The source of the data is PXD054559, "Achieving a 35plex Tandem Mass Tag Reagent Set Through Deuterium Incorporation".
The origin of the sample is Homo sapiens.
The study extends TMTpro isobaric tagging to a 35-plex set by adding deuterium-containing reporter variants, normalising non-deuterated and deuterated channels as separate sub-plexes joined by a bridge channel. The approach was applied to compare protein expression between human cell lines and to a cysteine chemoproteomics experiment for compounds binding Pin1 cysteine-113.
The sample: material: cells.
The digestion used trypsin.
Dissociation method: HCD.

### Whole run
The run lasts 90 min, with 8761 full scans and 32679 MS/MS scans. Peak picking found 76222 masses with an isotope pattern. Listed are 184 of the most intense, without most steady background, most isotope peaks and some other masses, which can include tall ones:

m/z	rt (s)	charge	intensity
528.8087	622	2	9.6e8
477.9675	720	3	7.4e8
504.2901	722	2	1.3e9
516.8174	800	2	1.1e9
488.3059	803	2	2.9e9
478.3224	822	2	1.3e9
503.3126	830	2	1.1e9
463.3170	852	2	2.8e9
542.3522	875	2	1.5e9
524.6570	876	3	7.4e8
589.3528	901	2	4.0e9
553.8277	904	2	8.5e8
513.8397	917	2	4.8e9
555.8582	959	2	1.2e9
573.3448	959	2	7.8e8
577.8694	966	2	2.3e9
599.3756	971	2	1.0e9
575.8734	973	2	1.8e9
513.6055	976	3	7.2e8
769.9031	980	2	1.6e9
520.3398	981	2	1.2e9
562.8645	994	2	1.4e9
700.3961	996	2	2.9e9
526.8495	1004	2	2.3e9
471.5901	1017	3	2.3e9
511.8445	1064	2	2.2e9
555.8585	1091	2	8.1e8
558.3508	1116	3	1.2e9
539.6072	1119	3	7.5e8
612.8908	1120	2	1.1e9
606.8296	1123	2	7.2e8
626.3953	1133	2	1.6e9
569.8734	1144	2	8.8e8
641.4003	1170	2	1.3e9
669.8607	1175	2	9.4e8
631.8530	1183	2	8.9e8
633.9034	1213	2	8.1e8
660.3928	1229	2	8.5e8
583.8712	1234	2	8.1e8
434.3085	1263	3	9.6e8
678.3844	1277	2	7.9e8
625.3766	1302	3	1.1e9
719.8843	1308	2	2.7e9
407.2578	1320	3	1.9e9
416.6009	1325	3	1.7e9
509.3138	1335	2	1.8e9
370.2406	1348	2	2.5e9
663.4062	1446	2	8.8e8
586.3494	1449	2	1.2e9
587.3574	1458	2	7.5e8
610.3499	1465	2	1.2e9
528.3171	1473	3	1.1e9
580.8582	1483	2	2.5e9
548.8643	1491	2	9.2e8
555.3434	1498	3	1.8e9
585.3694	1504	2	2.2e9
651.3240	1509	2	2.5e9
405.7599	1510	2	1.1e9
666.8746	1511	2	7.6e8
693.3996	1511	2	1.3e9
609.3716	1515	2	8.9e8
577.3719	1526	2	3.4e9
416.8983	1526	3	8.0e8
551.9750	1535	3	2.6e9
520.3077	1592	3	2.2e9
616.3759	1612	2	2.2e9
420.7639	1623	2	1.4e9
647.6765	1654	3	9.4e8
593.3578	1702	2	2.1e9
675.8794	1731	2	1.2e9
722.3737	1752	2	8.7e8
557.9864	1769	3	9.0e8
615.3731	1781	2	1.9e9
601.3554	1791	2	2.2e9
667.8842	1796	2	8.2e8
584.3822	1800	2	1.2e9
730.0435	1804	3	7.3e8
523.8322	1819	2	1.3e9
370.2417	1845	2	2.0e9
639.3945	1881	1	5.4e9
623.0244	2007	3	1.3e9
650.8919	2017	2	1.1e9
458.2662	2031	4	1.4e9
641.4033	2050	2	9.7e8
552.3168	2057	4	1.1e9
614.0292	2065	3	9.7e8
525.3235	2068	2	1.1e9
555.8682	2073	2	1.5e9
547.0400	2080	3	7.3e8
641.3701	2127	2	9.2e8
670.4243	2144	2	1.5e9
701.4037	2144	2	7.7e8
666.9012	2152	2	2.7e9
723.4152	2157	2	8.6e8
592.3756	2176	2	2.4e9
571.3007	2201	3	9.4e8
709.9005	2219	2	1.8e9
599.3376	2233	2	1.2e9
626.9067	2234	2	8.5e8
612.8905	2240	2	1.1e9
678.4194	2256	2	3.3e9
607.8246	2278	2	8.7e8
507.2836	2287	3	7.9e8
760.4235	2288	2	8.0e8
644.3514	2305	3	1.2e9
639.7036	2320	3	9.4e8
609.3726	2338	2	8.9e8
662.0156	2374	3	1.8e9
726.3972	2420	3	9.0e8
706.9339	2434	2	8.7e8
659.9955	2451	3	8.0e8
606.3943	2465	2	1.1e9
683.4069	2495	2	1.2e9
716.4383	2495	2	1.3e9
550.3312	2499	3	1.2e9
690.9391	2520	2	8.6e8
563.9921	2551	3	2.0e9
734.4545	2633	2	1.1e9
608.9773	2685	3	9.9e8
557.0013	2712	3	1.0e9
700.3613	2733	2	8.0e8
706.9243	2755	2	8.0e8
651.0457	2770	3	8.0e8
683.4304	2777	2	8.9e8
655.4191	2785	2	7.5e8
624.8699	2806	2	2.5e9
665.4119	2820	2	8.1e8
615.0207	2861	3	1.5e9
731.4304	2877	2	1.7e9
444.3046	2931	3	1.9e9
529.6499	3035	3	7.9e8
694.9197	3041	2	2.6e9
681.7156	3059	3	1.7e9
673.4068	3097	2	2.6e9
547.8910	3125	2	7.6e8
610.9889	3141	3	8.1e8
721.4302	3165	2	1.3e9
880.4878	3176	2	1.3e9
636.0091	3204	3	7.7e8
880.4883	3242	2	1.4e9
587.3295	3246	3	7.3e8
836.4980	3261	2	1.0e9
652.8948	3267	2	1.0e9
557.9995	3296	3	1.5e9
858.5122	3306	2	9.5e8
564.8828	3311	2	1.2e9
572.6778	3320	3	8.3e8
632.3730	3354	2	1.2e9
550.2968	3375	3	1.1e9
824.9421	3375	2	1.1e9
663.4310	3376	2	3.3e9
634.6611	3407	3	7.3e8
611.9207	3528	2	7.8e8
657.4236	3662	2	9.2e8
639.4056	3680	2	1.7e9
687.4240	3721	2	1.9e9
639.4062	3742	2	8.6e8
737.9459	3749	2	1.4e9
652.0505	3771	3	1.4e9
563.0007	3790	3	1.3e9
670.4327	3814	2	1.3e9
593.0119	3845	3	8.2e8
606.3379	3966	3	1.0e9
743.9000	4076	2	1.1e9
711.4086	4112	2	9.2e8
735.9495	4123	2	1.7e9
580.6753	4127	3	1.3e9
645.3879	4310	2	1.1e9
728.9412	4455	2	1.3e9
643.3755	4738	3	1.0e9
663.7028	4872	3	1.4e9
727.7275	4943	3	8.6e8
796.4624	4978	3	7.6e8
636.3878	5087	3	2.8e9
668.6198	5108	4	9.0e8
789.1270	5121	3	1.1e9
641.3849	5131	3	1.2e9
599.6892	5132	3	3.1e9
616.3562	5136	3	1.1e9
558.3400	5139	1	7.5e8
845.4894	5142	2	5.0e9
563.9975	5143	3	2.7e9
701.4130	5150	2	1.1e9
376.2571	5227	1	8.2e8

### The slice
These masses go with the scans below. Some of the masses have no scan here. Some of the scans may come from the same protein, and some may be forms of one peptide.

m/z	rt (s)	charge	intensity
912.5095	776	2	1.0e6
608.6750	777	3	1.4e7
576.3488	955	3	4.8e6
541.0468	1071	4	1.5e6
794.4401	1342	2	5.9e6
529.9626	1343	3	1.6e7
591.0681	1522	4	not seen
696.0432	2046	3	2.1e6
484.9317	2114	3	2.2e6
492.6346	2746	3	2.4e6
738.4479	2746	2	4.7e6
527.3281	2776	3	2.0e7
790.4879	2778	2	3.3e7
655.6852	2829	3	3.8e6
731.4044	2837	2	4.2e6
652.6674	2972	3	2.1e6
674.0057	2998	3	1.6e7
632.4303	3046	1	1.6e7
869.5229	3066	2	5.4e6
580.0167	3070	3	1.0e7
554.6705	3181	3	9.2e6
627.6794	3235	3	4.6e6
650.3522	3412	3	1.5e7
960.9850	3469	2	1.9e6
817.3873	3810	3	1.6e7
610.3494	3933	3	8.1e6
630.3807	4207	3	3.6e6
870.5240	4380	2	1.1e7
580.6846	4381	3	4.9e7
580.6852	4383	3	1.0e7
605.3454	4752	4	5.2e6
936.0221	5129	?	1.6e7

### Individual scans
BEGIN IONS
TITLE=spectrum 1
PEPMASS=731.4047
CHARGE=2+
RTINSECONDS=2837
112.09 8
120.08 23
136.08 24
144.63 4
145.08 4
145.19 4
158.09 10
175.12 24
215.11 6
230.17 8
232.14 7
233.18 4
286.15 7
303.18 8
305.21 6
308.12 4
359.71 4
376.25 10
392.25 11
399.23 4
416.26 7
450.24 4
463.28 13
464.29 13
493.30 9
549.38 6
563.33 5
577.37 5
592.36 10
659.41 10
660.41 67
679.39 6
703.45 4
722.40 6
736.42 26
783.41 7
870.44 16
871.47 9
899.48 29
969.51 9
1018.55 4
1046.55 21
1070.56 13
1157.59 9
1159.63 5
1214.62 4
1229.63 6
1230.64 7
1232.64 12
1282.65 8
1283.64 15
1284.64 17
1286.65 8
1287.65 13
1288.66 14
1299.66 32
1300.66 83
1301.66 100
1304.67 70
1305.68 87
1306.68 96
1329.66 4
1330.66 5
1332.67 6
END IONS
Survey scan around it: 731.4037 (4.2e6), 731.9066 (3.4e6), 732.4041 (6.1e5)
Hits:
1) [+304.2071]-STVSGYFLAGR [0.99]
Peak assignments: 175.12 (y1), 232.14 (y2), 303.18 (y3), 416.26 (y4), 563.33 (y5), 783.41 (y7), 870.44 (y8), 969.51 (y9), 1070.56 (y10), 392.25 (b1), 493.30 (b2), 592.36 (b3), 679.39 (b4), 736.42 (b5), 899.48 (b6), 1046.55 (b7), 1159.63 (b8), 158.09 (y1-NH3), 215.11 (y2-NH3), 286.15 (y3-NH3), 399.23 (y4-NH3), 1018.55 (a7), 722.40 (precursor-H2O^2), 308.12 (internal SGY), 112.09 (R-NH3 immonium), 120.08 (F immonium), 136.08 (Y immonium), 305.21 (intact tag)

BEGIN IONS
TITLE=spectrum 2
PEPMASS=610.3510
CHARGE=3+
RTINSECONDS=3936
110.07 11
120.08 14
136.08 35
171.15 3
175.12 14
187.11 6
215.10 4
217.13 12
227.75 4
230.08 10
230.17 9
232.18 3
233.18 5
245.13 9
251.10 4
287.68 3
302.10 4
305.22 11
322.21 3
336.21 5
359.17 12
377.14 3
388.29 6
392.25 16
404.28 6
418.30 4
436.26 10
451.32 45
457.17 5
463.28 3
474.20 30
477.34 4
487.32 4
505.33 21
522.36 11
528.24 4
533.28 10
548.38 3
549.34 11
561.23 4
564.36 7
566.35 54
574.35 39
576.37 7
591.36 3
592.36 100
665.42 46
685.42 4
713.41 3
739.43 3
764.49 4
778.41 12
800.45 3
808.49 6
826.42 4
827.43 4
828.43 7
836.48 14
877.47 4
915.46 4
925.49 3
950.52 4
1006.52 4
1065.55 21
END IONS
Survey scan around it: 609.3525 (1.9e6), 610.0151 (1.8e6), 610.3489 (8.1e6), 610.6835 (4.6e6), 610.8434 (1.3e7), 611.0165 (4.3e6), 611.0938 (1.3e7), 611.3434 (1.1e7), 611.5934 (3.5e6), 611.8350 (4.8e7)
Hits:
1) [+304.2071]-SLSPFNDVVDK[+304.2071] [0.99]
Peak assignments: 451.32 (y1), 566.35 (y2), 665.42 (y3), 764.49 (y4), 392.25 (b1), 505.33 (b2), 592.36 (b3), 836.48 (b5), 950.52 (b6), 1065.55 (b7), 487.32 (b2-H2O), 574.35 (b3-H2O), 477.34 (a2), 808.49 (a5), 187.11 (internal DV-CO), 215.10 (internal DV), 217.13 (internal PF-CO), 230.08 (internal ND), 245.13 (internal PF), 359.17 (internal PFN), 377.14 (internal FND), 474.20 (internal PFND), 120.08 (F immonium), 305.22 (intact tag)

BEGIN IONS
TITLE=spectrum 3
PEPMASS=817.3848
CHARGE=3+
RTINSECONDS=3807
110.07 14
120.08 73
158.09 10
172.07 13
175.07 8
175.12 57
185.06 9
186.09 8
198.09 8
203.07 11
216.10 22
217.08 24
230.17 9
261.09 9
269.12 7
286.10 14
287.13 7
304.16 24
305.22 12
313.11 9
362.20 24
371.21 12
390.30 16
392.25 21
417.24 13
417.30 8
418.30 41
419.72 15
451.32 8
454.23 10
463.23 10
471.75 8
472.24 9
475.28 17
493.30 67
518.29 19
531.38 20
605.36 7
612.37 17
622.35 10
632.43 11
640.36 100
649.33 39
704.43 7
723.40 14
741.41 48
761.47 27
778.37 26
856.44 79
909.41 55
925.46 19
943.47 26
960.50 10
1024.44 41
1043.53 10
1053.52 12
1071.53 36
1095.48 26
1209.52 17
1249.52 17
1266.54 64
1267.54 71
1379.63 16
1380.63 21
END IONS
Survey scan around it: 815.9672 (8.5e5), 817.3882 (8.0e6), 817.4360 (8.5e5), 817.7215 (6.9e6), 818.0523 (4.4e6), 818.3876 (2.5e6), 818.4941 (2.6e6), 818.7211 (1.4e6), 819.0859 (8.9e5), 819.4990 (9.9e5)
Hits:
1) [+304.2071]-STFTDSQLGNADMEMTLER [0.99]
Peak assignments: 175.12 (y1), 304.16 (y2), 417.24 (y3), 518.29 (y4), 649.33 (y5), 778.37 (y6), 909.41 (y7), 1024.44 (y8), 1095.48 (y9), 1209.52 (y10), 1266.54 (y11), 1379.63 (y12), 392.25 (b1), 493.30 (b2), 640.36 (b3), 741.41 (b4), 856.44 (b5), 943.47 (b6), 1071.53 (b7), 158.09 (y1-NH3), 287.13 (y2-NH3), 1249.52 (y11-NH3), 475.28 (b2-H2O), 622.35 (b3-H2O), 723.40 (b4-H2O), 925.46 (b6-H2O), 1053.52 (b7-H2O), 612.37 (a3), 1043.53 (a7), 172.07 (internal GN), 175.07 (internal DS-CO), 185.06 (internal DS-H2O), 186.09 (internal NA), 198.09 (internal SQ-H2O), 203.07 (internal DS), 216.10 (internal SQ), 217.08 (internal TD), 261.09 (internal ME), 120.08 (F immonium), 305.22 (intact tag), 1267.54 (y11 M+1), 1380.63 (y12 M+1)

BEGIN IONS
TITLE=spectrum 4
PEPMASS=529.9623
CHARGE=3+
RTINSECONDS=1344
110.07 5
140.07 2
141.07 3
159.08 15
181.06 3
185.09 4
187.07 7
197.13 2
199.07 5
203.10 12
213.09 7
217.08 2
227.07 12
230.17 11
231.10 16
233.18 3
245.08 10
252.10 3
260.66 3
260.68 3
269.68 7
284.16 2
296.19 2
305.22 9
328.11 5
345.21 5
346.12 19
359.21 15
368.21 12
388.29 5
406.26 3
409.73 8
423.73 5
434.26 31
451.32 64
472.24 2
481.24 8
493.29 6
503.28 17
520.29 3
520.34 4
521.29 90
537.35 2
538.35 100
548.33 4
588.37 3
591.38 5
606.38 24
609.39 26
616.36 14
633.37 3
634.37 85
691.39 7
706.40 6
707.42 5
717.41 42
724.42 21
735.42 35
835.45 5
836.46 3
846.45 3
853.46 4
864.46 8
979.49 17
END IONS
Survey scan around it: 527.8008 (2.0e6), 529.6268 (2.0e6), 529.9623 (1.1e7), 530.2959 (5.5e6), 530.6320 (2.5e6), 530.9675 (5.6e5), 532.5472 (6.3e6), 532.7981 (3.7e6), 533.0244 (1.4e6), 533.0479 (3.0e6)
Hits:
1) [+304.2071]-ESLTEDASK[+304.2071] [0.99]
Peak assignments: 451.32 (y1), 538.35 (y2), 269.68 (y2^2), 609.39 (y3), 724.42 (y4), 853.46 (y5), 434.26 (b1), 521.29 (b2), 634.37 (b3), 735.42 (b4), 864.46 (b5), 979.49 (b6), 520.34 (y2-H2O), 260.68 (y2-H2O^2), 591.38 (y3-H2O), 296.19 (y3-H2O^2), 706.40 (y4-H2O), 835.45 (y5-H2O), 503.28 (b2-H2O), 616.36 (b3-H2O), 717.41 (b4-H2O), 846.45 (b5-H2O), 406.26 (a1), 493.29 (a2), 606.38 (a3), 707.42 (a4), 836.46 (a5), 141.07 (internal AS-H2O), 159.08 (internal AS), 187.07 (internal DA), 203.10 (internal TE-CO), 213.09 (internal TE-H2O), 217.08 (internal ED-CO), 227.07 (internal ED-H2O), 231.10 (internal TE), 245.08 (internal ED), 328.11 (internal TED-H2O), 346.12 (internal TED), 305.22 (intact tag)

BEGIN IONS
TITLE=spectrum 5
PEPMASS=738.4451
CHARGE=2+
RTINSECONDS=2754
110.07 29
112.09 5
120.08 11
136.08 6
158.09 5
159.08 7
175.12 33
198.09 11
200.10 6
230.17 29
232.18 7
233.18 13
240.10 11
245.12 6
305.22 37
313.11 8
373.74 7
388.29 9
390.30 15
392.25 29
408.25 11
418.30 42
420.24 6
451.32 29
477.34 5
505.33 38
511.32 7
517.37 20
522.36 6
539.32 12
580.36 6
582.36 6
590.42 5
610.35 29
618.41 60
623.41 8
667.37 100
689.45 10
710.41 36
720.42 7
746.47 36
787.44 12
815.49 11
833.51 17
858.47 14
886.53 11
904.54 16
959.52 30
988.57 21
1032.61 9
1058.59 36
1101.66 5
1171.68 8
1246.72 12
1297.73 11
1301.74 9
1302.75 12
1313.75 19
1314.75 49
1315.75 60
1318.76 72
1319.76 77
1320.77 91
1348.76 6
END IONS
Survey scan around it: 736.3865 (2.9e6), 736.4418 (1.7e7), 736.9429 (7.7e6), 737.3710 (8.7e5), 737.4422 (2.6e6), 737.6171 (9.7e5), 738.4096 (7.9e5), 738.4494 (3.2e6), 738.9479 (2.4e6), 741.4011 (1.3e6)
Hits:
1) [+304.2071]-LVTAGGGQILSR [0.99]
Peak assignments: 175.12 (y1), 787.44 (y8), 858.47 (y9), 959.52 (y10), 1058.59 (y11), 418.30 (b1), 517.37 (b2), 618.41 (b3), 689.45 (b4), 746.47 (b5), 988.57 (b8), 1101.66 (b9), 158.09 (y1-NH3), 245.12 (y2-NH3), 390.30 (a1), 590.42 (a3), 112.09 (R-NH3 immonium), 305.22 (intact tag)

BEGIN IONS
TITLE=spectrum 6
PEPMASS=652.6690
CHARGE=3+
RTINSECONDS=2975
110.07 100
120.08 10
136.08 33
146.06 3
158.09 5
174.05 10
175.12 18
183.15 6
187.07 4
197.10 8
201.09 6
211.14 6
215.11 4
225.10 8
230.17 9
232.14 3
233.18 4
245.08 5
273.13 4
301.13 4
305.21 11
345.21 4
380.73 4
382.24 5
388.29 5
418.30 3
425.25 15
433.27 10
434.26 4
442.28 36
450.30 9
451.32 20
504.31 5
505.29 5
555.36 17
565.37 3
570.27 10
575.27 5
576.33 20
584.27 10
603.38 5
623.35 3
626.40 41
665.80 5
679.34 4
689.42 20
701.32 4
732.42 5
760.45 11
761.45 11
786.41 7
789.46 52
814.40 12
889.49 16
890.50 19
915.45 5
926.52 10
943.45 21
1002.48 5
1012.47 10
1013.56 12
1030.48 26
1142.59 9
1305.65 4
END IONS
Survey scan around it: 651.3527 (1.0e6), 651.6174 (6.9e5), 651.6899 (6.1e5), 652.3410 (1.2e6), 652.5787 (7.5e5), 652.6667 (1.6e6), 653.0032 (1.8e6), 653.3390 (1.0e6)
Hits:
1) [+304.2071]-QW[+31.9898]YESHYALPLGR [0.90]
Peak assignments: 175.12 (y1), 232.14 (y2), 442.28 (y4), 555.36 (y5), 626.40 (y6), 789.46 (y7), 926.52 (y8), 1013.56 (y9), 1142.59 (y10), 1305.65 (y11), 433.27 (b1), 814.40 (b3), 943.45 (b4), 1030.48 (b5), 584.27 (b6^2), 665.80 (b7^2), 701.32 (b8^2), 158.09 (y1-NH3), 215.11 (y2-NH3), 425.25 (y4-NH3), 1012.47 (b5-H2O), 575.27 (b6-H2O^2), 623.35 (a2), 786.41 (a3), 915.45 (a4), 1002.48 (a5), 183.15 (internal LP-CO), 197.10 (internal SH-CO), 211.14 (internal LP), 225.10 (internal SH), 273.13 (internal HY-CO), 301.13 (internal HY), 110.07 (H immonium), 136.08 (Y immonium), 305.21 (intact tag)

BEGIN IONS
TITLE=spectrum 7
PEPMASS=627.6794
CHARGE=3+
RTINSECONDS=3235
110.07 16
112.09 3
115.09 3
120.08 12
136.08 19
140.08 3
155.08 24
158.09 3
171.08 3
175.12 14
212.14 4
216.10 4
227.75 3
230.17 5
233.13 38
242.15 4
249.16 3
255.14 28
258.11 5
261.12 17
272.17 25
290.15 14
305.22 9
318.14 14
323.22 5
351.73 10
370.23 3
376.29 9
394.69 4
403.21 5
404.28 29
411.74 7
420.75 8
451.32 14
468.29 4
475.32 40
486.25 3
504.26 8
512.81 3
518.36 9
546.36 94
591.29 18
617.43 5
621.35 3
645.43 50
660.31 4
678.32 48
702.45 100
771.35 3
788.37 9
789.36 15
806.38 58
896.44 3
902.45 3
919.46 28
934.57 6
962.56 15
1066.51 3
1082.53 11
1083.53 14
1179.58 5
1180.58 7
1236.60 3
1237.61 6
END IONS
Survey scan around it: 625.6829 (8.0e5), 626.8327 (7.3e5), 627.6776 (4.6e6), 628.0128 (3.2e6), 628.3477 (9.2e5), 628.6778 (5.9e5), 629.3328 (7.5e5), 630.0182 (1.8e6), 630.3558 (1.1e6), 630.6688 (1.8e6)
Hits:
1) [+304.2071]-VAAVGPYIQSSTMPR [0.99]
Peak assignments: 175.12 (y1), 272.17 (y2), 504.26 (y4), 591.29 (y5), 678.32 (y6), 806.38 (y7), 919.46 (y8), 1082.53 (y9), 1179.58 (y10), 1236.60 (y11), 404.28 (b1), 475.32 (b2), 546.36 (b3), 645.43 (b4), 702.45 (b5), 962.56 (b7), 158.09 (y1-NH3), 255.14 (y2-NH3), 486.25 (y4-H2O), 660.31 (y6-H2O), 788.37 (y7-H2O), 789.36 (y7-NH3), 394.69 (y7-H2O^2), 902.45 (y8-NH3), 376.29 (a1), 518.36 (a3), 617.43 (a4), 934.57 (a7), 155.08 (internal GP), 216.10 (internal QS), 233.13 (internal PY-CO), 242.15 (internal IQ), 261.12 (internal PY), 318.14 (internal GPY), 112.09 (R-NH3 immonium), 136.08 (Y immonium), 305.22 (intact tag), 1083.53 (y9 M+1)

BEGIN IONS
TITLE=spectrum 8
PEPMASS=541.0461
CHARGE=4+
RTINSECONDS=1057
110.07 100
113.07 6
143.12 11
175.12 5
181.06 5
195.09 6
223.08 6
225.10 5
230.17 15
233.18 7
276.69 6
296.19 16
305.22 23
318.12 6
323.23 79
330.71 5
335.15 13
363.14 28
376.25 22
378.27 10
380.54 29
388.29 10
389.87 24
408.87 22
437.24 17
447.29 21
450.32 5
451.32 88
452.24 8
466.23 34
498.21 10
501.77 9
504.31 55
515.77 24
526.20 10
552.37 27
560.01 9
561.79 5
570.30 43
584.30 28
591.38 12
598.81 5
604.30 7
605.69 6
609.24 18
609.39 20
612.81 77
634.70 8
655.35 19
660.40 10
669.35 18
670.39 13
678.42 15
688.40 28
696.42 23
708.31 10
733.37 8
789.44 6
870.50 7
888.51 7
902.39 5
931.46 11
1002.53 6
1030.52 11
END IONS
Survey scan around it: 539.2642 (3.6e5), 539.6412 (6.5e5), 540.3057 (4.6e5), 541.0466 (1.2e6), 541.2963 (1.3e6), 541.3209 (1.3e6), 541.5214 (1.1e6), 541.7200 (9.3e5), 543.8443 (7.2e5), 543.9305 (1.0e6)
Hits:
1) [+304.2071]-QN[-17.0265]HYTVHGLQSGTK[+304.2071] [0.40]
2) [+304.2071]-Q[-17.0265]NHYTVHGLQSGTK[+304.2071] [0.30]
The fragments leave the site open.
Peak assignments (first sequence): 451.32 (y1), 552.37 (y2), 276.69 (y2^2), 609.39 (y3), 696.42 (y4), 931.46 (b5), 466.23 (b5^2), 1030.52 (b6), 515.77 (b6^2), 584.30 (b7^2), 389.87 (b7^3), 612.81 (b8^2), 408.87 (b8^3), 669.35 (b9^2), 591.38 (y3-H2O), 296.19 (y3-H2O^2), 678.42 (y4-H2O), 604.30 (b8-NH3^2), 1002.53 (a6), 195.09 (internal HG), 110.07 (H immonium), 305.22 (intact tag)

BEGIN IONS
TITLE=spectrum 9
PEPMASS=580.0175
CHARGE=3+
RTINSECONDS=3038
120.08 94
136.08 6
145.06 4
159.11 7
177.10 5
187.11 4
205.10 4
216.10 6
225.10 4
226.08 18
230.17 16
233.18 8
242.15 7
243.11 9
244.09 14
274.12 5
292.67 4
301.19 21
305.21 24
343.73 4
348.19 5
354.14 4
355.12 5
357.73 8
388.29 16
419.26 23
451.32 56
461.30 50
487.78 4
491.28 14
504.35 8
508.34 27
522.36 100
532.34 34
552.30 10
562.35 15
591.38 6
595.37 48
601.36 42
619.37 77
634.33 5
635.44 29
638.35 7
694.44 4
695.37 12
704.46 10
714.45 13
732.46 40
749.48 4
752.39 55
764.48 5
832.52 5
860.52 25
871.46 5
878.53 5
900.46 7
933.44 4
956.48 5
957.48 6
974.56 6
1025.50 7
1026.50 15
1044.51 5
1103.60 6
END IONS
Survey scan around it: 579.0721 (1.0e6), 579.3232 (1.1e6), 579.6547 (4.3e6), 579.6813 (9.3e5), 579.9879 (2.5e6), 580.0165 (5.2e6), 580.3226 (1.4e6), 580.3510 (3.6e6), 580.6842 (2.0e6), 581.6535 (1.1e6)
Hits:
1) [+304.2071]-NLSLQNEIAK[+304.2071] [0.99]
Peak assignments: 451.32 (y1), 522.36 (y2), 635.44 (y3), 764.48 (y4), 878.53 (y5), 419.26 (b1), 532.34 (b2), 619.37 (b3), 732.46 (b4), 860.52 (b5), 974.56 (b6), 1103.60 (b7), 601.36 (b3-H2O), 714.45 (b4-H2O), 504.35 (a2), 591.38 (a3), 704.46 (a4), 832.52 (a5), 216.10 (internal NE-CO), 226.08 (internal NE-H2O), 242.15 (internal LQ), 243.11 (internal QN), 244.09 (internal NE), 305.21 (intact tag)

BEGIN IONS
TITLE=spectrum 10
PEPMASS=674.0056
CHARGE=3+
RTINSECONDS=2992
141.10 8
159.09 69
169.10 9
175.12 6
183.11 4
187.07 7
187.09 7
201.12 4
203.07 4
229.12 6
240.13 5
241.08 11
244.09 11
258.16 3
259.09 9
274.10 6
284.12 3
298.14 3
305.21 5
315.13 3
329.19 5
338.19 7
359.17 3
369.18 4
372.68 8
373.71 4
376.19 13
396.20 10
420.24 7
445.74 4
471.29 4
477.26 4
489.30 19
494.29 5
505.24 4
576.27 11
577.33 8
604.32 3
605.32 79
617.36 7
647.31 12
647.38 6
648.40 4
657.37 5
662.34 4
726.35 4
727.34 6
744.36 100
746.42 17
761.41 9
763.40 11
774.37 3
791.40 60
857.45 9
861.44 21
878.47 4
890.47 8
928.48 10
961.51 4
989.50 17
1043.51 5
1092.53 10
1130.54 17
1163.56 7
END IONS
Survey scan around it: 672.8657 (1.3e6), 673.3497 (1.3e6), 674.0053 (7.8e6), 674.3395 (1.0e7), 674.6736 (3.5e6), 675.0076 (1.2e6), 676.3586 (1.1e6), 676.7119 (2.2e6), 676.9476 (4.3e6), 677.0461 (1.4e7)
Hits:
1) [+304.2071]-DGQWVSDALPAAEGGSR [0.99]
Peak assignments: 175.12 (y1), 376.19 (y4), 505.24 (y5), 576.27 (y6), 647.31 (y7), 744.36 (y8), 372.68 (y8^2), 857.45 (y9), 928.48 (y10), 1043.51 (y11), 1130.54 (y12), 420.24 (b1), 477.26 (b2), 605.32 (b3), 791.40 (b4), 890.47 (b5), 1092.53 (b7), 1163.56 (b8), 359.17 (y4-NH3), 726.35 (y8-H2O), 727.34 (y8-NH3), 774.37 (b4-NH3), 577.33 (a3), 763.40 (a4), 141.10 (internal PA-CO), 169.10 (internal PA), 187.07 (internal DA), 203.07 (internal SD), 240.13 (internal PAA), 244.09 (internal EGG), 274.10 (internal SDA), 315.13 (internal AEGG), 369.18 (internal PAAE), 159.09 (W immonium), 305.21 (intact tag)

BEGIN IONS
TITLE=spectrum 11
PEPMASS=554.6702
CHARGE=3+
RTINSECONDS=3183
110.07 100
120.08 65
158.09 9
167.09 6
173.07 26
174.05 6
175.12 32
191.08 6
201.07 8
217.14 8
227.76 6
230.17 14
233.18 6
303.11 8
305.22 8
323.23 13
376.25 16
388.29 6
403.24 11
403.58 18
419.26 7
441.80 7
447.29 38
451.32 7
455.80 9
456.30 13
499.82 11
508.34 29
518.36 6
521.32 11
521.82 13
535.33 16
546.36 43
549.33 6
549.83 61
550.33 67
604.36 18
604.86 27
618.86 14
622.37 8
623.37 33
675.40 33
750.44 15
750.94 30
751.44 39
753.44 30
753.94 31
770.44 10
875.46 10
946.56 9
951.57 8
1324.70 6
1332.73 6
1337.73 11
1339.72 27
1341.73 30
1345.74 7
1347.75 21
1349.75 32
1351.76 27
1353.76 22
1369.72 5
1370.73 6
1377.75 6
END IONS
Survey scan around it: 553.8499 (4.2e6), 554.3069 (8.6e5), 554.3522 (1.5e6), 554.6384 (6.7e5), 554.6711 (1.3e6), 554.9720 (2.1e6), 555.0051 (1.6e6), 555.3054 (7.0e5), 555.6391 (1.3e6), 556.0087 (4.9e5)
Hits:
1) [+304.2071]-NFK[+304.2071]AFASLR [0.90]
Peak assignments: 175.12 (y1), 622.37 (y8^2), 419.26 (b1), 499.82 (b3^2), 535.33 (b4^2), 158.09 (y1-NH3), 120.08 (F immonium), 305.22 (intact tag)

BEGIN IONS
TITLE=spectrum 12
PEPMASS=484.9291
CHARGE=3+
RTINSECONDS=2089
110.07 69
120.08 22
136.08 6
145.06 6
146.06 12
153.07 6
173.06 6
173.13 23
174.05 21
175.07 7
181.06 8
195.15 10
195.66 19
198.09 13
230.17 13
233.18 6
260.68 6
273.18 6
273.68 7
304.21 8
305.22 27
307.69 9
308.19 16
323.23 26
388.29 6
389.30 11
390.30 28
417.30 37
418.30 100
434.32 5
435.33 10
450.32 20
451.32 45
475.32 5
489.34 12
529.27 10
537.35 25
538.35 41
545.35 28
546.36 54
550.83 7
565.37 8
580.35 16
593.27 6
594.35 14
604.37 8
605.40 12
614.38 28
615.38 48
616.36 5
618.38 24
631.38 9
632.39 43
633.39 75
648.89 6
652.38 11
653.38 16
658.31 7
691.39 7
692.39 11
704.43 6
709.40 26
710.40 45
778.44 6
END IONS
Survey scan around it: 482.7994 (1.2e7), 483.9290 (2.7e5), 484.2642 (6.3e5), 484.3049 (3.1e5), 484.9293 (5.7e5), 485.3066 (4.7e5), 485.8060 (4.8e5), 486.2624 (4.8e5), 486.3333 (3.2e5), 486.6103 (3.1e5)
Hits:
1) [+304.2071]-IAEIEAEM[+15.9949]AR [0.90]
Peak assignments: 593.27 (y5), 418.30 (b1), 489.34 (b2), 618.38 (b3), 529.27 (y5-CH4SO), 658.31 (y6-CH4SO), 390.30 (a1), 305.22 (intact tag)

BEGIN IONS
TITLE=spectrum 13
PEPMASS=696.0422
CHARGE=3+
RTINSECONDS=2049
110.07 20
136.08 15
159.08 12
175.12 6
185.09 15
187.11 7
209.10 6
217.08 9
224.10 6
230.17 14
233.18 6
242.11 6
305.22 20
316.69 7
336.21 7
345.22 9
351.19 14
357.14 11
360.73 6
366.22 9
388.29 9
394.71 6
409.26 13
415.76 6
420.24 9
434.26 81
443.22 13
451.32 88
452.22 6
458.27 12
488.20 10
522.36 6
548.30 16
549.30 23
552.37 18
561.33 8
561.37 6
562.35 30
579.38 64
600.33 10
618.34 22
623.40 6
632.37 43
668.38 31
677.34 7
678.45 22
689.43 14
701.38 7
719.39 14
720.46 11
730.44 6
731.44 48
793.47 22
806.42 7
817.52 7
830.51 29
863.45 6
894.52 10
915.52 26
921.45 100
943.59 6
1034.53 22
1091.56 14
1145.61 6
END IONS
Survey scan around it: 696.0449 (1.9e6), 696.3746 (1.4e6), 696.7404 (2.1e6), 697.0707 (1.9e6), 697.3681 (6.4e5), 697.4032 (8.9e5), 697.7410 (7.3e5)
Hits:
1) [+304.2071]-EPSTSDLGTTDVQK[+304.2071] [0.99]
Peak assignments: 451.32 (y1), 579.38 (y2), 678.45 (y3), 793.47 (y4), 894.52 (y5), 434.26 (b1), 618.34 (b3), 719.39 (b4), 806.42 (b5), 921.45 (b6), 1034.53 (b7), 1091.56 (b8), 561.37 (y2-H2O), 562.35 (y2-NH3), 600.33 (b3-H2O), 701.38 (b4-H2O), 159.08 (internal GT), 185.09 (internal PS), 217.08 (internal TD), 488.20 (internal PSTSD), 305.22 (intact tag)
Another precursor seems to contribute: [+304.2071]-AGGAAVVITEPEHTK[+304.2071] (3+), giving 552.37 (y2), 561.33 (b4), 632.37 (b5), 689.43 (y3), 731.44 (b6), 830.51 (b7), 915.52 (y5), 943.59 (b8), 1145.61 (y7)

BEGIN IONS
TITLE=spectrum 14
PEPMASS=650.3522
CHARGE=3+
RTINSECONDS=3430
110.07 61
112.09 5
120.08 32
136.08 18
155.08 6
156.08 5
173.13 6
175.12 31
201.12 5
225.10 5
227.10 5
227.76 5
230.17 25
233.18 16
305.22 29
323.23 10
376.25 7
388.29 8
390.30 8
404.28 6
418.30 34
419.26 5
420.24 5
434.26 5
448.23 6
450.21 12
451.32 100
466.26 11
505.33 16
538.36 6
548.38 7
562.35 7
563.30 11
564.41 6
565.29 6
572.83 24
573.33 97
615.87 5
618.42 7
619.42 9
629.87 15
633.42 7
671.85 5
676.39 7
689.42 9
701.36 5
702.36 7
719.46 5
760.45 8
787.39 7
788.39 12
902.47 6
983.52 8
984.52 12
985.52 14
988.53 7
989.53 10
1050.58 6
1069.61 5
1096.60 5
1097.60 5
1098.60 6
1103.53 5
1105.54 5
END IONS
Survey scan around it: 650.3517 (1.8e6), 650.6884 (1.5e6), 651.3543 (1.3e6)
Hits:
1) [+304.2071]-LSLTQSDISHIGSMR [0.99]
Peak assignments: 175.12 (y1), 450.21 (y4), 563.30 (y5), 787.39 (y7), 418.30 (b1), 505.33 (b2), 618.42 (b3), 719.46 (b4), 390.30 (a1), 110.07 (H immonium), 112.09 (R-NH3 immonium), 305.22 (intact tag)

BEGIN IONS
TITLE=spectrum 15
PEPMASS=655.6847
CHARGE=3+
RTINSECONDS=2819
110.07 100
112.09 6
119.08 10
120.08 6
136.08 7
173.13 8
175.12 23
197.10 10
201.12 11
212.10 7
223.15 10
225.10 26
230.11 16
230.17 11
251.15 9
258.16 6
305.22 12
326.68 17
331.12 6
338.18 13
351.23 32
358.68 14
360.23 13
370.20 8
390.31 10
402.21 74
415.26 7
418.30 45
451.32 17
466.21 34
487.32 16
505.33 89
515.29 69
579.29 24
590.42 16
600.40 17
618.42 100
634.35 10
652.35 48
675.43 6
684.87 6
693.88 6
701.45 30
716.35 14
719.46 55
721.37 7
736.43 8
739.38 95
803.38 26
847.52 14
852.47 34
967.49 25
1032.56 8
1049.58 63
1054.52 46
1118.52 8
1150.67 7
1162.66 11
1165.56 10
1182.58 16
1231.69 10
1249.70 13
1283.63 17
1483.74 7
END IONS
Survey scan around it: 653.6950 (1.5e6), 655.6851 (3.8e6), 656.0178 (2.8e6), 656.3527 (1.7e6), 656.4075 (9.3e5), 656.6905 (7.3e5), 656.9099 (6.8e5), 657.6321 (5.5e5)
Relative to scan 14, the neutral mass is about 16.00 Da heavier. Shared peaks include scan 14's b1, b2, b3, b4 and y1. Shifted by that mass: scan 14's y4 to 466.21, y5 to 579.29, y7 to 803.38.
Hits:
1) [+304.2071]-LSLTQSDISHIGSM[+15.9949]R [0.99]
Peak assignments: 175.12 (y1), 466.21 (y4), 579.29 (y5), 716.35 (y6), 358.68 (y6^2), 803.38 (y7), 1118.52 (y10), 418.30 (b1), 505.33 (b2), 618.42 (b3), 719.46 (b4), 847.52 (b5), 1049.58 (b7), 1162.66 (b8), 1249.70 (b9), 693.88 (b10^2), 258.16 (y2-CH4SO), 402.21 (y4-CH4SO), 515.29 (y5-CH4SO), 652.35 (y6-CH4SO), 326.68 (y6-CH4SO^2), 739.38 (y7-CH4SO), 852.47 (y8-CH4SO), 967.49 (y9-CH4SO), 1054.52 (y10-CH4SO), 1182.58 (y11-CH4SO), 1283.63 (y12-CH4SO), 1483.74 (y14-CH4SO), 487.32 (b2-H2O), 600.40 (b3-H2O), 701.45 (b4-H2O), 1231.69 (b9-H2O), 684.87 (b10-H2O^2), 390.31 (a1), 590.42 (a3), 634.35 (precursor-CH4SO^3), 173.13 (internal SL-CO), 197.10 (internal SH-CO), 201.12 (internal SL), 212.10 (internal TQ-H2O), 223.15 (internal HI-CO), 225.10 (internal SH), 230.11 (internal TQ), 251.15 (internal HI), 331.12 (internal QSD), 338.18 (internal ISH), 110.07 (H immonium), 112.09 (R-NH3 immonium), 305.22 (intact tag)

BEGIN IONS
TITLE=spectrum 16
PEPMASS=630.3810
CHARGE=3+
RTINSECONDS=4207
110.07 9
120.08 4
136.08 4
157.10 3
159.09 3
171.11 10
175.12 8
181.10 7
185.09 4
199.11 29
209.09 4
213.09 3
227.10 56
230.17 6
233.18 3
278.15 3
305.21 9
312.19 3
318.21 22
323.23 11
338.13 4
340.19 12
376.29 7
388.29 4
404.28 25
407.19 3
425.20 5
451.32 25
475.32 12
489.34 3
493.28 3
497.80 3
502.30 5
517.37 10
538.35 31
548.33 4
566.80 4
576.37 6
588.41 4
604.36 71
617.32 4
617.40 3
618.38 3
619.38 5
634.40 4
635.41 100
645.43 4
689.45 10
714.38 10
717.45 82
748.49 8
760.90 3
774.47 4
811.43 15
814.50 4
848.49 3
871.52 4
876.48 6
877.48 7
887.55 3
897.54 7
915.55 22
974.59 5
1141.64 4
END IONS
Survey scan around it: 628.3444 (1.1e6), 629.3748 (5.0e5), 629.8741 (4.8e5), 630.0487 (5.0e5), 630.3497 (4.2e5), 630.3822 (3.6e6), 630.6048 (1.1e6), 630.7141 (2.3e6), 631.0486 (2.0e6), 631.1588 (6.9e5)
Hits:
1) [+304.2071]-VAELPTPELPSK[+304.2071] [0.99]
Peak assignments: 451.32 (y1), 538.35 (y2), 635.41 (y3), 318.21 (y3^2), 748.49 (y4), 974.59 (y6), 404.28 (b1), 475.32 (b2), 604.36 (b3), 717.45 (b4), 814.50 (b5), 915.55 (b6), 1141.64 (b8), 617.40 (y3-H2O), 618.38 (y3-NH3), 897.54 (b6-H2O), 376.29 (a1), 576.37 (a3), 689.45 (a4), 887.55 (a6), 157.10 (internal PS-CO), 171.11 (internal PT-CO), 181.10 (internal PT-H2O), 185.09 (internal PS), 199.11 (internal PT), 209.09 (internal PE-H2O), 227.10 (internal PE), 312.19 (internal LPT), 340.19 (internal ELP), 425.20 (internal PTPE), 305.21 (intact tag)

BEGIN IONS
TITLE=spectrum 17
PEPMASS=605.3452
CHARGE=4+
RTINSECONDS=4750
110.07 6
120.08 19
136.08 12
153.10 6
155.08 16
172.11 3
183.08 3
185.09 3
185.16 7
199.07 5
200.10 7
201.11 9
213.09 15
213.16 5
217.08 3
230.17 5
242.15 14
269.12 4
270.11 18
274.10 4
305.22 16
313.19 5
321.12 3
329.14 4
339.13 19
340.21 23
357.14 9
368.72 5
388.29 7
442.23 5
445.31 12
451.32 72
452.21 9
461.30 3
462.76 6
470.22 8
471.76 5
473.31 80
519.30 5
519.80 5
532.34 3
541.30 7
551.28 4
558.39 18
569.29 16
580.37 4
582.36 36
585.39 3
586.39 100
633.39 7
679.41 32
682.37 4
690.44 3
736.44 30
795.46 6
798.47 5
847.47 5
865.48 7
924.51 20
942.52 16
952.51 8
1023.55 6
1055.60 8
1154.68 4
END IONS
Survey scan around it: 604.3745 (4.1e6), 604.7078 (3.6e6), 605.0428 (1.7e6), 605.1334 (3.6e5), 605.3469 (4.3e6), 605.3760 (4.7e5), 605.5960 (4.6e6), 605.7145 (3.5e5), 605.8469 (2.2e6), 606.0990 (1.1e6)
Hits:
1) [+304.2071]-PALPDGSLVIQASEGPMK[+304.2071] [0.99]
Peak assignments: 451.32 (y1), 582.36 (y2), 679.41 (y3), 340.21 (y3^2), 736.44 (y4), 368.72 (y4^2), 865.48 (y5), 952.51 (y6), 1023.55 (y7), 473.31 (b2), 586.39 (b3), 798.47 (b5), 942.52 (b7), 1055.60 (b8), 1154.68 (b9), 847.47 (y5-H2O), 924.51 (b7-H2O), 445.31 (a2), 558.39 (a3), 155.08 (internal GP), 172.11 (internal QA-CO), 185.09 (internal PD-CO), 185.16 (internal LV-CO), 199.07 (internal SE-H2O), 200.10 (internal QA), 213.09 (internal PD), 213.16 (internal LV), 217.08 (internal SE), 242.15 (internal IQ), 270.11 (internal PDG), 274.10 (internal SEG), 313.19 (internal IQA), 357.14 (internal PDGS), 470.22 (internal PDGSL), 569.29 (internal PDGSLV), 305.22 (intact tag)

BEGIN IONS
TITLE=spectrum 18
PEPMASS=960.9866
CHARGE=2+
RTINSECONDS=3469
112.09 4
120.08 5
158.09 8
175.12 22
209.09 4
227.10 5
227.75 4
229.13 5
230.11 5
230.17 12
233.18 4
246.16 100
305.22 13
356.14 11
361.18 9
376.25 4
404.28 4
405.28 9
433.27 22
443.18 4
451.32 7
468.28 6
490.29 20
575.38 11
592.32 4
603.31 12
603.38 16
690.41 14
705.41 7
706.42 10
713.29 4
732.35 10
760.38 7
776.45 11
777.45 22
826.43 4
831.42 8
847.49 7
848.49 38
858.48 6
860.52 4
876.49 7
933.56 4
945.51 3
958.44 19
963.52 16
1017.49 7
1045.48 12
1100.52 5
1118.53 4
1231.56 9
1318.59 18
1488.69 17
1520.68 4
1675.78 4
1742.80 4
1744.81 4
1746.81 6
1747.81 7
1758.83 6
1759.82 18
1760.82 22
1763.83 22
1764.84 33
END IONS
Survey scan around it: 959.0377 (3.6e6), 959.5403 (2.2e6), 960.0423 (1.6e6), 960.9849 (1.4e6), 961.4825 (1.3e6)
Hits:
1) [+304.2071]-QGISWSPEEIEDAR [0.99]
Peak assignments: 175.12 (y1), 246.16 (y2), 361.18 (y3), 603.31 (y5), 732.35 (y6), 958.44 (y8), 1045.48 (y9), 1231.56 (y10), 1318.59 (y11), 1488.69 (y13), 433.27 (b1), 490.29 (b2), 603.38 (b3), 690.41 (b4), 876.49 (b5), 963.52 (b6), 158.09 (y1-NH3), 229.13 (y2-NH3), 858.48 (b5-H2O), 945.51 (b6-H2O), 405.28 (a1), 575.38 (a3), 848.49 (a5), 227.10 (internal PE), 356.14 (internal PEE), 443.18 (internal SPEE), 713.29 (internal PEEIED), 112.09 (R-NH3 immonium), 305.22 (intact tag)

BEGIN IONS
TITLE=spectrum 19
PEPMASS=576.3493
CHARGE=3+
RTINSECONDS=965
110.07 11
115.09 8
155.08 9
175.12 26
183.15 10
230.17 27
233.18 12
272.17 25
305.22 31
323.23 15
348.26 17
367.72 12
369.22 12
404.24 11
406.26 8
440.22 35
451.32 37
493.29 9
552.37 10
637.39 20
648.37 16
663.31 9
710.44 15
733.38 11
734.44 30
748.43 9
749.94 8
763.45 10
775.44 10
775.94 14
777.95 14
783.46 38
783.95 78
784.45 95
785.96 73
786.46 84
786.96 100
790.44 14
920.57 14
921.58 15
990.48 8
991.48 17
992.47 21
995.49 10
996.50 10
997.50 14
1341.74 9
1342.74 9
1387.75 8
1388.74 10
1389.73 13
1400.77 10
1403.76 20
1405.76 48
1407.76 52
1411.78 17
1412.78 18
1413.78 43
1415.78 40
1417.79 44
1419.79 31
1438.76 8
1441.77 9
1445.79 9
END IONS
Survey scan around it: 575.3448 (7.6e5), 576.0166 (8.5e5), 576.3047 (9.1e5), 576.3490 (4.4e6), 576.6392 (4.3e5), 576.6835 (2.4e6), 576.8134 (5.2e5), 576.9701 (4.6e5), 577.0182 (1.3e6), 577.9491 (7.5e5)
Hits:
1) [+304.2071]-TSTGRPLGTTK[+304.2071] [0.90]
Peak assignments: 451.32 (y1), 552.37 (y2), 710.44 (y4), 920.57 (y6), 406.26 (b1), 493.29 (b2), 404.24 (b5^2), 790.44 (b5-NH3), 305.22 (intact tag), 921.58 (y6 M+1)

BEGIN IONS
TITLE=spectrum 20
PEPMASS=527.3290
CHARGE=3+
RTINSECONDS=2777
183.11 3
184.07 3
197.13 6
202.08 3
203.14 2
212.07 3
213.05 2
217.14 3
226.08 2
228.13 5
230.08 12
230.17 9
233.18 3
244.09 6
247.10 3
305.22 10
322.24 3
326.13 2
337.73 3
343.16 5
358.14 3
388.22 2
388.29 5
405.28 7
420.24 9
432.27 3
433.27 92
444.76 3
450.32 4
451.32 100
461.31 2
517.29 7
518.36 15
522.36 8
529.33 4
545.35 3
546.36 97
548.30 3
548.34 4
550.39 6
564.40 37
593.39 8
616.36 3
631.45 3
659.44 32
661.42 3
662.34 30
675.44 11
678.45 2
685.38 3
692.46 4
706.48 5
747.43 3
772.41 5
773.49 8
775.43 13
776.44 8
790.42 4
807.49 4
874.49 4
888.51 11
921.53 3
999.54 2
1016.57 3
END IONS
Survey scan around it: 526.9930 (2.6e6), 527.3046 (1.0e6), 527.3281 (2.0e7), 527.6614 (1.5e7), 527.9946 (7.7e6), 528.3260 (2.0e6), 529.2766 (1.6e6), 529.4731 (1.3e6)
Hits:
1) [+304.2071]-QILNDQLK[+304.2071] [0.99]
Peak assignments: 451.32 (y1), 564.40 (y2), 692.46 (y3), 807.49 (y4), 921.53 (y5), 433.27 (b1), 546.36 (b2), 659.44 (b3), 773.49 (b4), 888.51 (b5), 1016.57 (b6), 675.44 (y3-NH3), 529.33 (b2-NH3), 999.54 (b6-NH3), 405.28 (a1), 518.36 (a2), 631.45 (a3), 202.08 (internal ND-CO), 228.13 (internal LN), 230.08 (internal ND), 244.09 (internal DQ), 343.16 (internal LND), 358.14 (internal NDQ), 305.22 (intact tag)

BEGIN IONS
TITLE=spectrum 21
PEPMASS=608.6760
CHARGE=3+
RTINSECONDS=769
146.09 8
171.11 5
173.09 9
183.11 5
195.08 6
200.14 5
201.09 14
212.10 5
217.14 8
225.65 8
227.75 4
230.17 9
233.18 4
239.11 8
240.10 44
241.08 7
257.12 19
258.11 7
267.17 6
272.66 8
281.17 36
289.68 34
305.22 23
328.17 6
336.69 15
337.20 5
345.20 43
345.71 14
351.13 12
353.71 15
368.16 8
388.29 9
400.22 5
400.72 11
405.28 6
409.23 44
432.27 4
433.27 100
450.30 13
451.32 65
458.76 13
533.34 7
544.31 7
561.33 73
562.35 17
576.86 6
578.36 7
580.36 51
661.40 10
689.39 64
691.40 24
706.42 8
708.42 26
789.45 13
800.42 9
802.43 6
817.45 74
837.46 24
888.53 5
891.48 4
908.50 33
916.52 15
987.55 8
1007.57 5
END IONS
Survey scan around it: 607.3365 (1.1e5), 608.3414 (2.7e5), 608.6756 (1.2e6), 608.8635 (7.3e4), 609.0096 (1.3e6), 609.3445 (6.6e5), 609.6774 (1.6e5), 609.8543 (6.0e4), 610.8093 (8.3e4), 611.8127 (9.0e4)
Hits:
1) [+304.2071]-QQQQVAEQEK[+304.2071] [0.99]
Peak assignments: 451.32 (y1), 580.36 (y2), 708.42 (y3), 837.46 (y4), 908.50 (y5), 1007.57 (y6), 433.27 (b1), 561.33 (b2), 689.39 (b3), 817.45 (b4), 916.52 (b5), 987.55 (b6), 562.35 (y2-H2O), 691.40 (y3-NH3), 345.71 (y3-H2O^2), 891.48 (y5-NH3), 544.31 (b2-NH3), 800.42 (b4-NH3), 405.28 (a1), 533.34 (a2), 661.40 (a3), 789.45 (a4), 888.53 (a5), 171.11 (internal VA), 173.09 (internal AE-CO), 201.09 (internal AE), 240.10 (internal EQ-H2O), 257.12 (internal QQ), 258.11 (internal EQ), 305.22 (intact tag)

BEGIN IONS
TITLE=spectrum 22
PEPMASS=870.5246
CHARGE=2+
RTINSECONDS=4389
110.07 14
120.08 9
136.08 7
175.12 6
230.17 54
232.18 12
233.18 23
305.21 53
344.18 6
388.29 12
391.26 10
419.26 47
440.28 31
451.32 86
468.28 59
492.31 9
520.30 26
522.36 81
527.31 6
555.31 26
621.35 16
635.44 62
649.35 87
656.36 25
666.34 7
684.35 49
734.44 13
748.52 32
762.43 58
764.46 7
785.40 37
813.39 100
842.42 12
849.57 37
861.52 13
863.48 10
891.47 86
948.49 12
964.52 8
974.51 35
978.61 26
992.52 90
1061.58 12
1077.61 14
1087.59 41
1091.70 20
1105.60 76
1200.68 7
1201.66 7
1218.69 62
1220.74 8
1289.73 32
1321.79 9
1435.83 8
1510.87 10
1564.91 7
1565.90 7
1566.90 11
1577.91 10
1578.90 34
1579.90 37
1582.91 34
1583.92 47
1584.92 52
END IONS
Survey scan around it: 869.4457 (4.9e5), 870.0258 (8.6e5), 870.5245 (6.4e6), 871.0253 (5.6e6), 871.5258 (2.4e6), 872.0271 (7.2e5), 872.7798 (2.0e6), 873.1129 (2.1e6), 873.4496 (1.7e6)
Hits:
1) [+304.2071]-NTELETLLAK[+304.2071] [0.99]
Peak assignments: 451.32 (y1), 522.36 (y2), 635.44 (y3), 748.52 (y4), 849.57 (y5), 978.61 (y6), 1091.70 (y7), 1220.74 (y8), 1321.79 (y9), 419.26 (b1), 520.30 (b2), 649.35 (b3), 762.43 (b4), 891.47 (b5), 992.52 (b6), 1105.60 (b7), 1218.69 (b8), 1289.73 (b9), 974.51 (b6-H2O), 1087.59 (b7-H2O), 1200.68 (b8-H2O), 1201.66 (b8-NH3), 391.26 (a1), 492.31 (a2), 621.35 (a3), 734.44 (a4), 863.48 (a5), 964.52 (a6), 1077.61 (a7), 861.52 (precursor-H2O^2), 344.18 (internal TEL), 305.21 (intact tag)

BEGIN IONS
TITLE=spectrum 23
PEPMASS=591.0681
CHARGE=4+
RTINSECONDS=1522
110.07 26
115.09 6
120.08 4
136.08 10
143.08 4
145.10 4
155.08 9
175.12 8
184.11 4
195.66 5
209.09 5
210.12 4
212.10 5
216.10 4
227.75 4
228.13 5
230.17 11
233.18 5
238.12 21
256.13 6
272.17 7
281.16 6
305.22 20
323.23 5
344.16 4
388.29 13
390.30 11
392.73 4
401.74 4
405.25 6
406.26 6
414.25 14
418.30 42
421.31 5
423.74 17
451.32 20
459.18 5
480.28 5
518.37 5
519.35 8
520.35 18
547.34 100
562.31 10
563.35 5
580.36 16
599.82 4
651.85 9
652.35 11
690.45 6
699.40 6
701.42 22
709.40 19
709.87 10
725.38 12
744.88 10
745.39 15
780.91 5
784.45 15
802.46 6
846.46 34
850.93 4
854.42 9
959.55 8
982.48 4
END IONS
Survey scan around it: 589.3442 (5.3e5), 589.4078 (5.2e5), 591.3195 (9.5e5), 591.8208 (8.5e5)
Hits:
1) [+304.2071]-IEPGTAADSQQIHEEK[+304.2071] [0.99]
Peak assignments: 451.32 (y1), 580.36 (y2), 709.40 (y3), 846.46 (y4), 423.74 (y4^2), 959.55 (y5), 480.28 (y5^2), 651.85 (y8^2), 744.88 (y10^2), 418.30 (b1), 547.34 (b2), 701.42 (b4), 802.46 (b5), 599.82 (y7-NH3^2), 850.93 (y13-NH3^2), 784.45 (b5-H2O), 390.30 (a1), 519.35 (a2), 115.09 (internal AA-CO), 143.08 (internal AA), 155.08 (internal PG), 216.10 (internal SQ), 238.12 (internal PGT-H2O), 256.13 (internal PGT), 344.16 (internal SQQ), 459.18 (internal DSQQ), 110.07 (H immonium), 305.22 (intact tag), 652.35 (y8^2 M+1), 745.39 (y10^2 M+1)

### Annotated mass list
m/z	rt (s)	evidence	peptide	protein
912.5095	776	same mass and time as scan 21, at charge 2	[+304.2071]-QQQQVAEQEK[+304.2071]	TP53BP2
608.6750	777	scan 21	[+304.2071]-QQQQVAEQEK[+304.2071]	TP53BP2
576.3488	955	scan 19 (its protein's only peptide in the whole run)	[+304.2071]-TSTGRPLGTTK[+304.2071]	C5orf24 (rests on one peptide)
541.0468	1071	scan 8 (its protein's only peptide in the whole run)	[+304.2071]-QN[-17.0265]HYTVHGLQSGTK[+304.2071] (only a guess)	MID1, if the peptide is right (rests on one peptide)
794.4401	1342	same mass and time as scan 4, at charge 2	[+304.2071]-ESLTEDASK[+304.2071]	FANCD2
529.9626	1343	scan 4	[+304.2071]-ESLTEDASK[+304.2071]	FANCD2
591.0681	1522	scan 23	[+304.2071]-IEPGTAADSQQIHEEK[+304.2071]	FANCD2
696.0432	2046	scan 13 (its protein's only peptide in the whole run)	[+304.2071]-EPSTSDLGTTDVQK[+304.2071]	RIPK4 (rests on one peptide)
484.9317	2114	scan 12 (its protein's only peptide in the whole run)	[+304.2071]-IAEIEAEM[+15.9949]AR	DRG1 (rests on one peptide)
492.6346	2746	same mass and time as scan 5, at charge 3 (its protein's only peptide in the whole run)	[+304.2071]-LVTAGGGQILSR	BARD1 (rests on one peptide)
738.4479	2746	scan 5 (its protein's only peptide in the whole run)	[+304.2071]-LVTAGGGQILSR	BARD1 (rests on one peptide)
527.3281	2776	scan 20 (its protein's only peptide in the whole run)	[+304.2071]-QILNDQLK[+304.2071]	ITSN1 (rests on one peptide)
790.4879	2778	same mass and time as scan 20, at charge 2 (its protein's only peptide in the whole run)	[+304.2071]-QILNDQLK[+304.2071]	ITSN1 (rests on one peptide)
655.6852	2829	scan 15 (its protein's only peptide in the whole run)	[+304.2071]-LSLTQSDISHIGSM[+15.9949]R	MACROH2A2 (rests on one peptide)
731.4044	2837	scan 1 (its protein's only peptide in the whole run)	[+304.2071]-STVSGYFLAGR	SLC5A3 (rests on one peptide)
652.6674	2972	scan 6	[+304.2071]-QW[+31.9898]YESHYALPLGR	RPS8
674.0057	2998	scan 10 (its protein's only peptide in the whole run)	[+304.2071]-DGQWVSDALPAAEGGSR	CHD1L (rests on one peptide)
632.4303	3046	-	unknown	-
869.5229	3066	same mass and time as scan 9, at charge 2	[+304.2071]-NLSLQNEIAK[+304.2071]	PKP2
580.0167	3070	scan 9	[+304.2071]-NLSLQNEIAK[+304.2071]	PKP2
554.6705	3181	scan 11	[+304.2071]-NFK[+304.2071]AFASLR	RPL13
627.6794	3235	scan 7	[+304.2071]-VAAVGPYIQSSTMPR	TP53BP2
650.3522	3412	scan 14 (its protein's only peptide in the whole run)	[+304.2071]-LSLTQSDISHIGSMR	MACROH2A2 (rests on one peptide)
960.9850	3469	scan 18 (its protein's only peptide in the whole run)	[+304.2071]-QGISWSPEEIEDAR	ZHX3 (rests on one peptide)
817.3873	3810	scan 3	[+304.2071]-STFTDSQLGNADMEMTLER	PKP2
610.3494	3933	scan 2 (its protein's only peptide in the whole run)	[+304.2071]-SLSPFNDVVDK[+304.2071]	RNF213 (rests on one peptide)
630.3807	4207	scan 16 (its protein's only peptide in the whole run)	[+304.2071]-VAELPTPELPSK[+304.2071]	CRY2 (rests on one peptide)
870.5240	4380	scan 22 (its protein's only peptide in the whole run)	[+304.2071]-NTELETLLAK[+304.2071]	MID1 (rests on one peptide)
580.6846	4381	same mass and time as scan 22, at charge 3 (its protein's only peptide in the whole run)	[+304.2071]-NTELETLLAK[+304.2071]	MID1 (rests on one peptide)
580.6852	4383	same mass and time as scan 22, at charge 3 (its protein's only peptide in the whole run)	[+304.2071]-NTELETLLAK[+304.2071]	MID1 (rests on one peptide)
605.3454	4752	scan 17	[+304.2071]-PALPDGSLVIQASEGPMK[+304.2071]	TP53BP2
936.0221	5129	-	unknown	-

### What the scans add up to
- Scans 3 and 9: 2 peptides of Plakophilin-2 (PKP2, Q99959). These scans cover residues 337-355 and 759-768 of its 881 residues.
- Scans 4 and 23: 2 peptides of Fanconi anemia group D2 protein (FANCD2, Q9BXW9). These scans cover residues 14-22 and 1249-1264 of its 1451 residues.
- Scans 7, 17 and 21: 3 peptides of Apoptosis-stimulating of p53 protein 2 (TP53BP2, Q13625). These scans cover residues 166-175, 344-358 and 369-386 of its 1128 residues.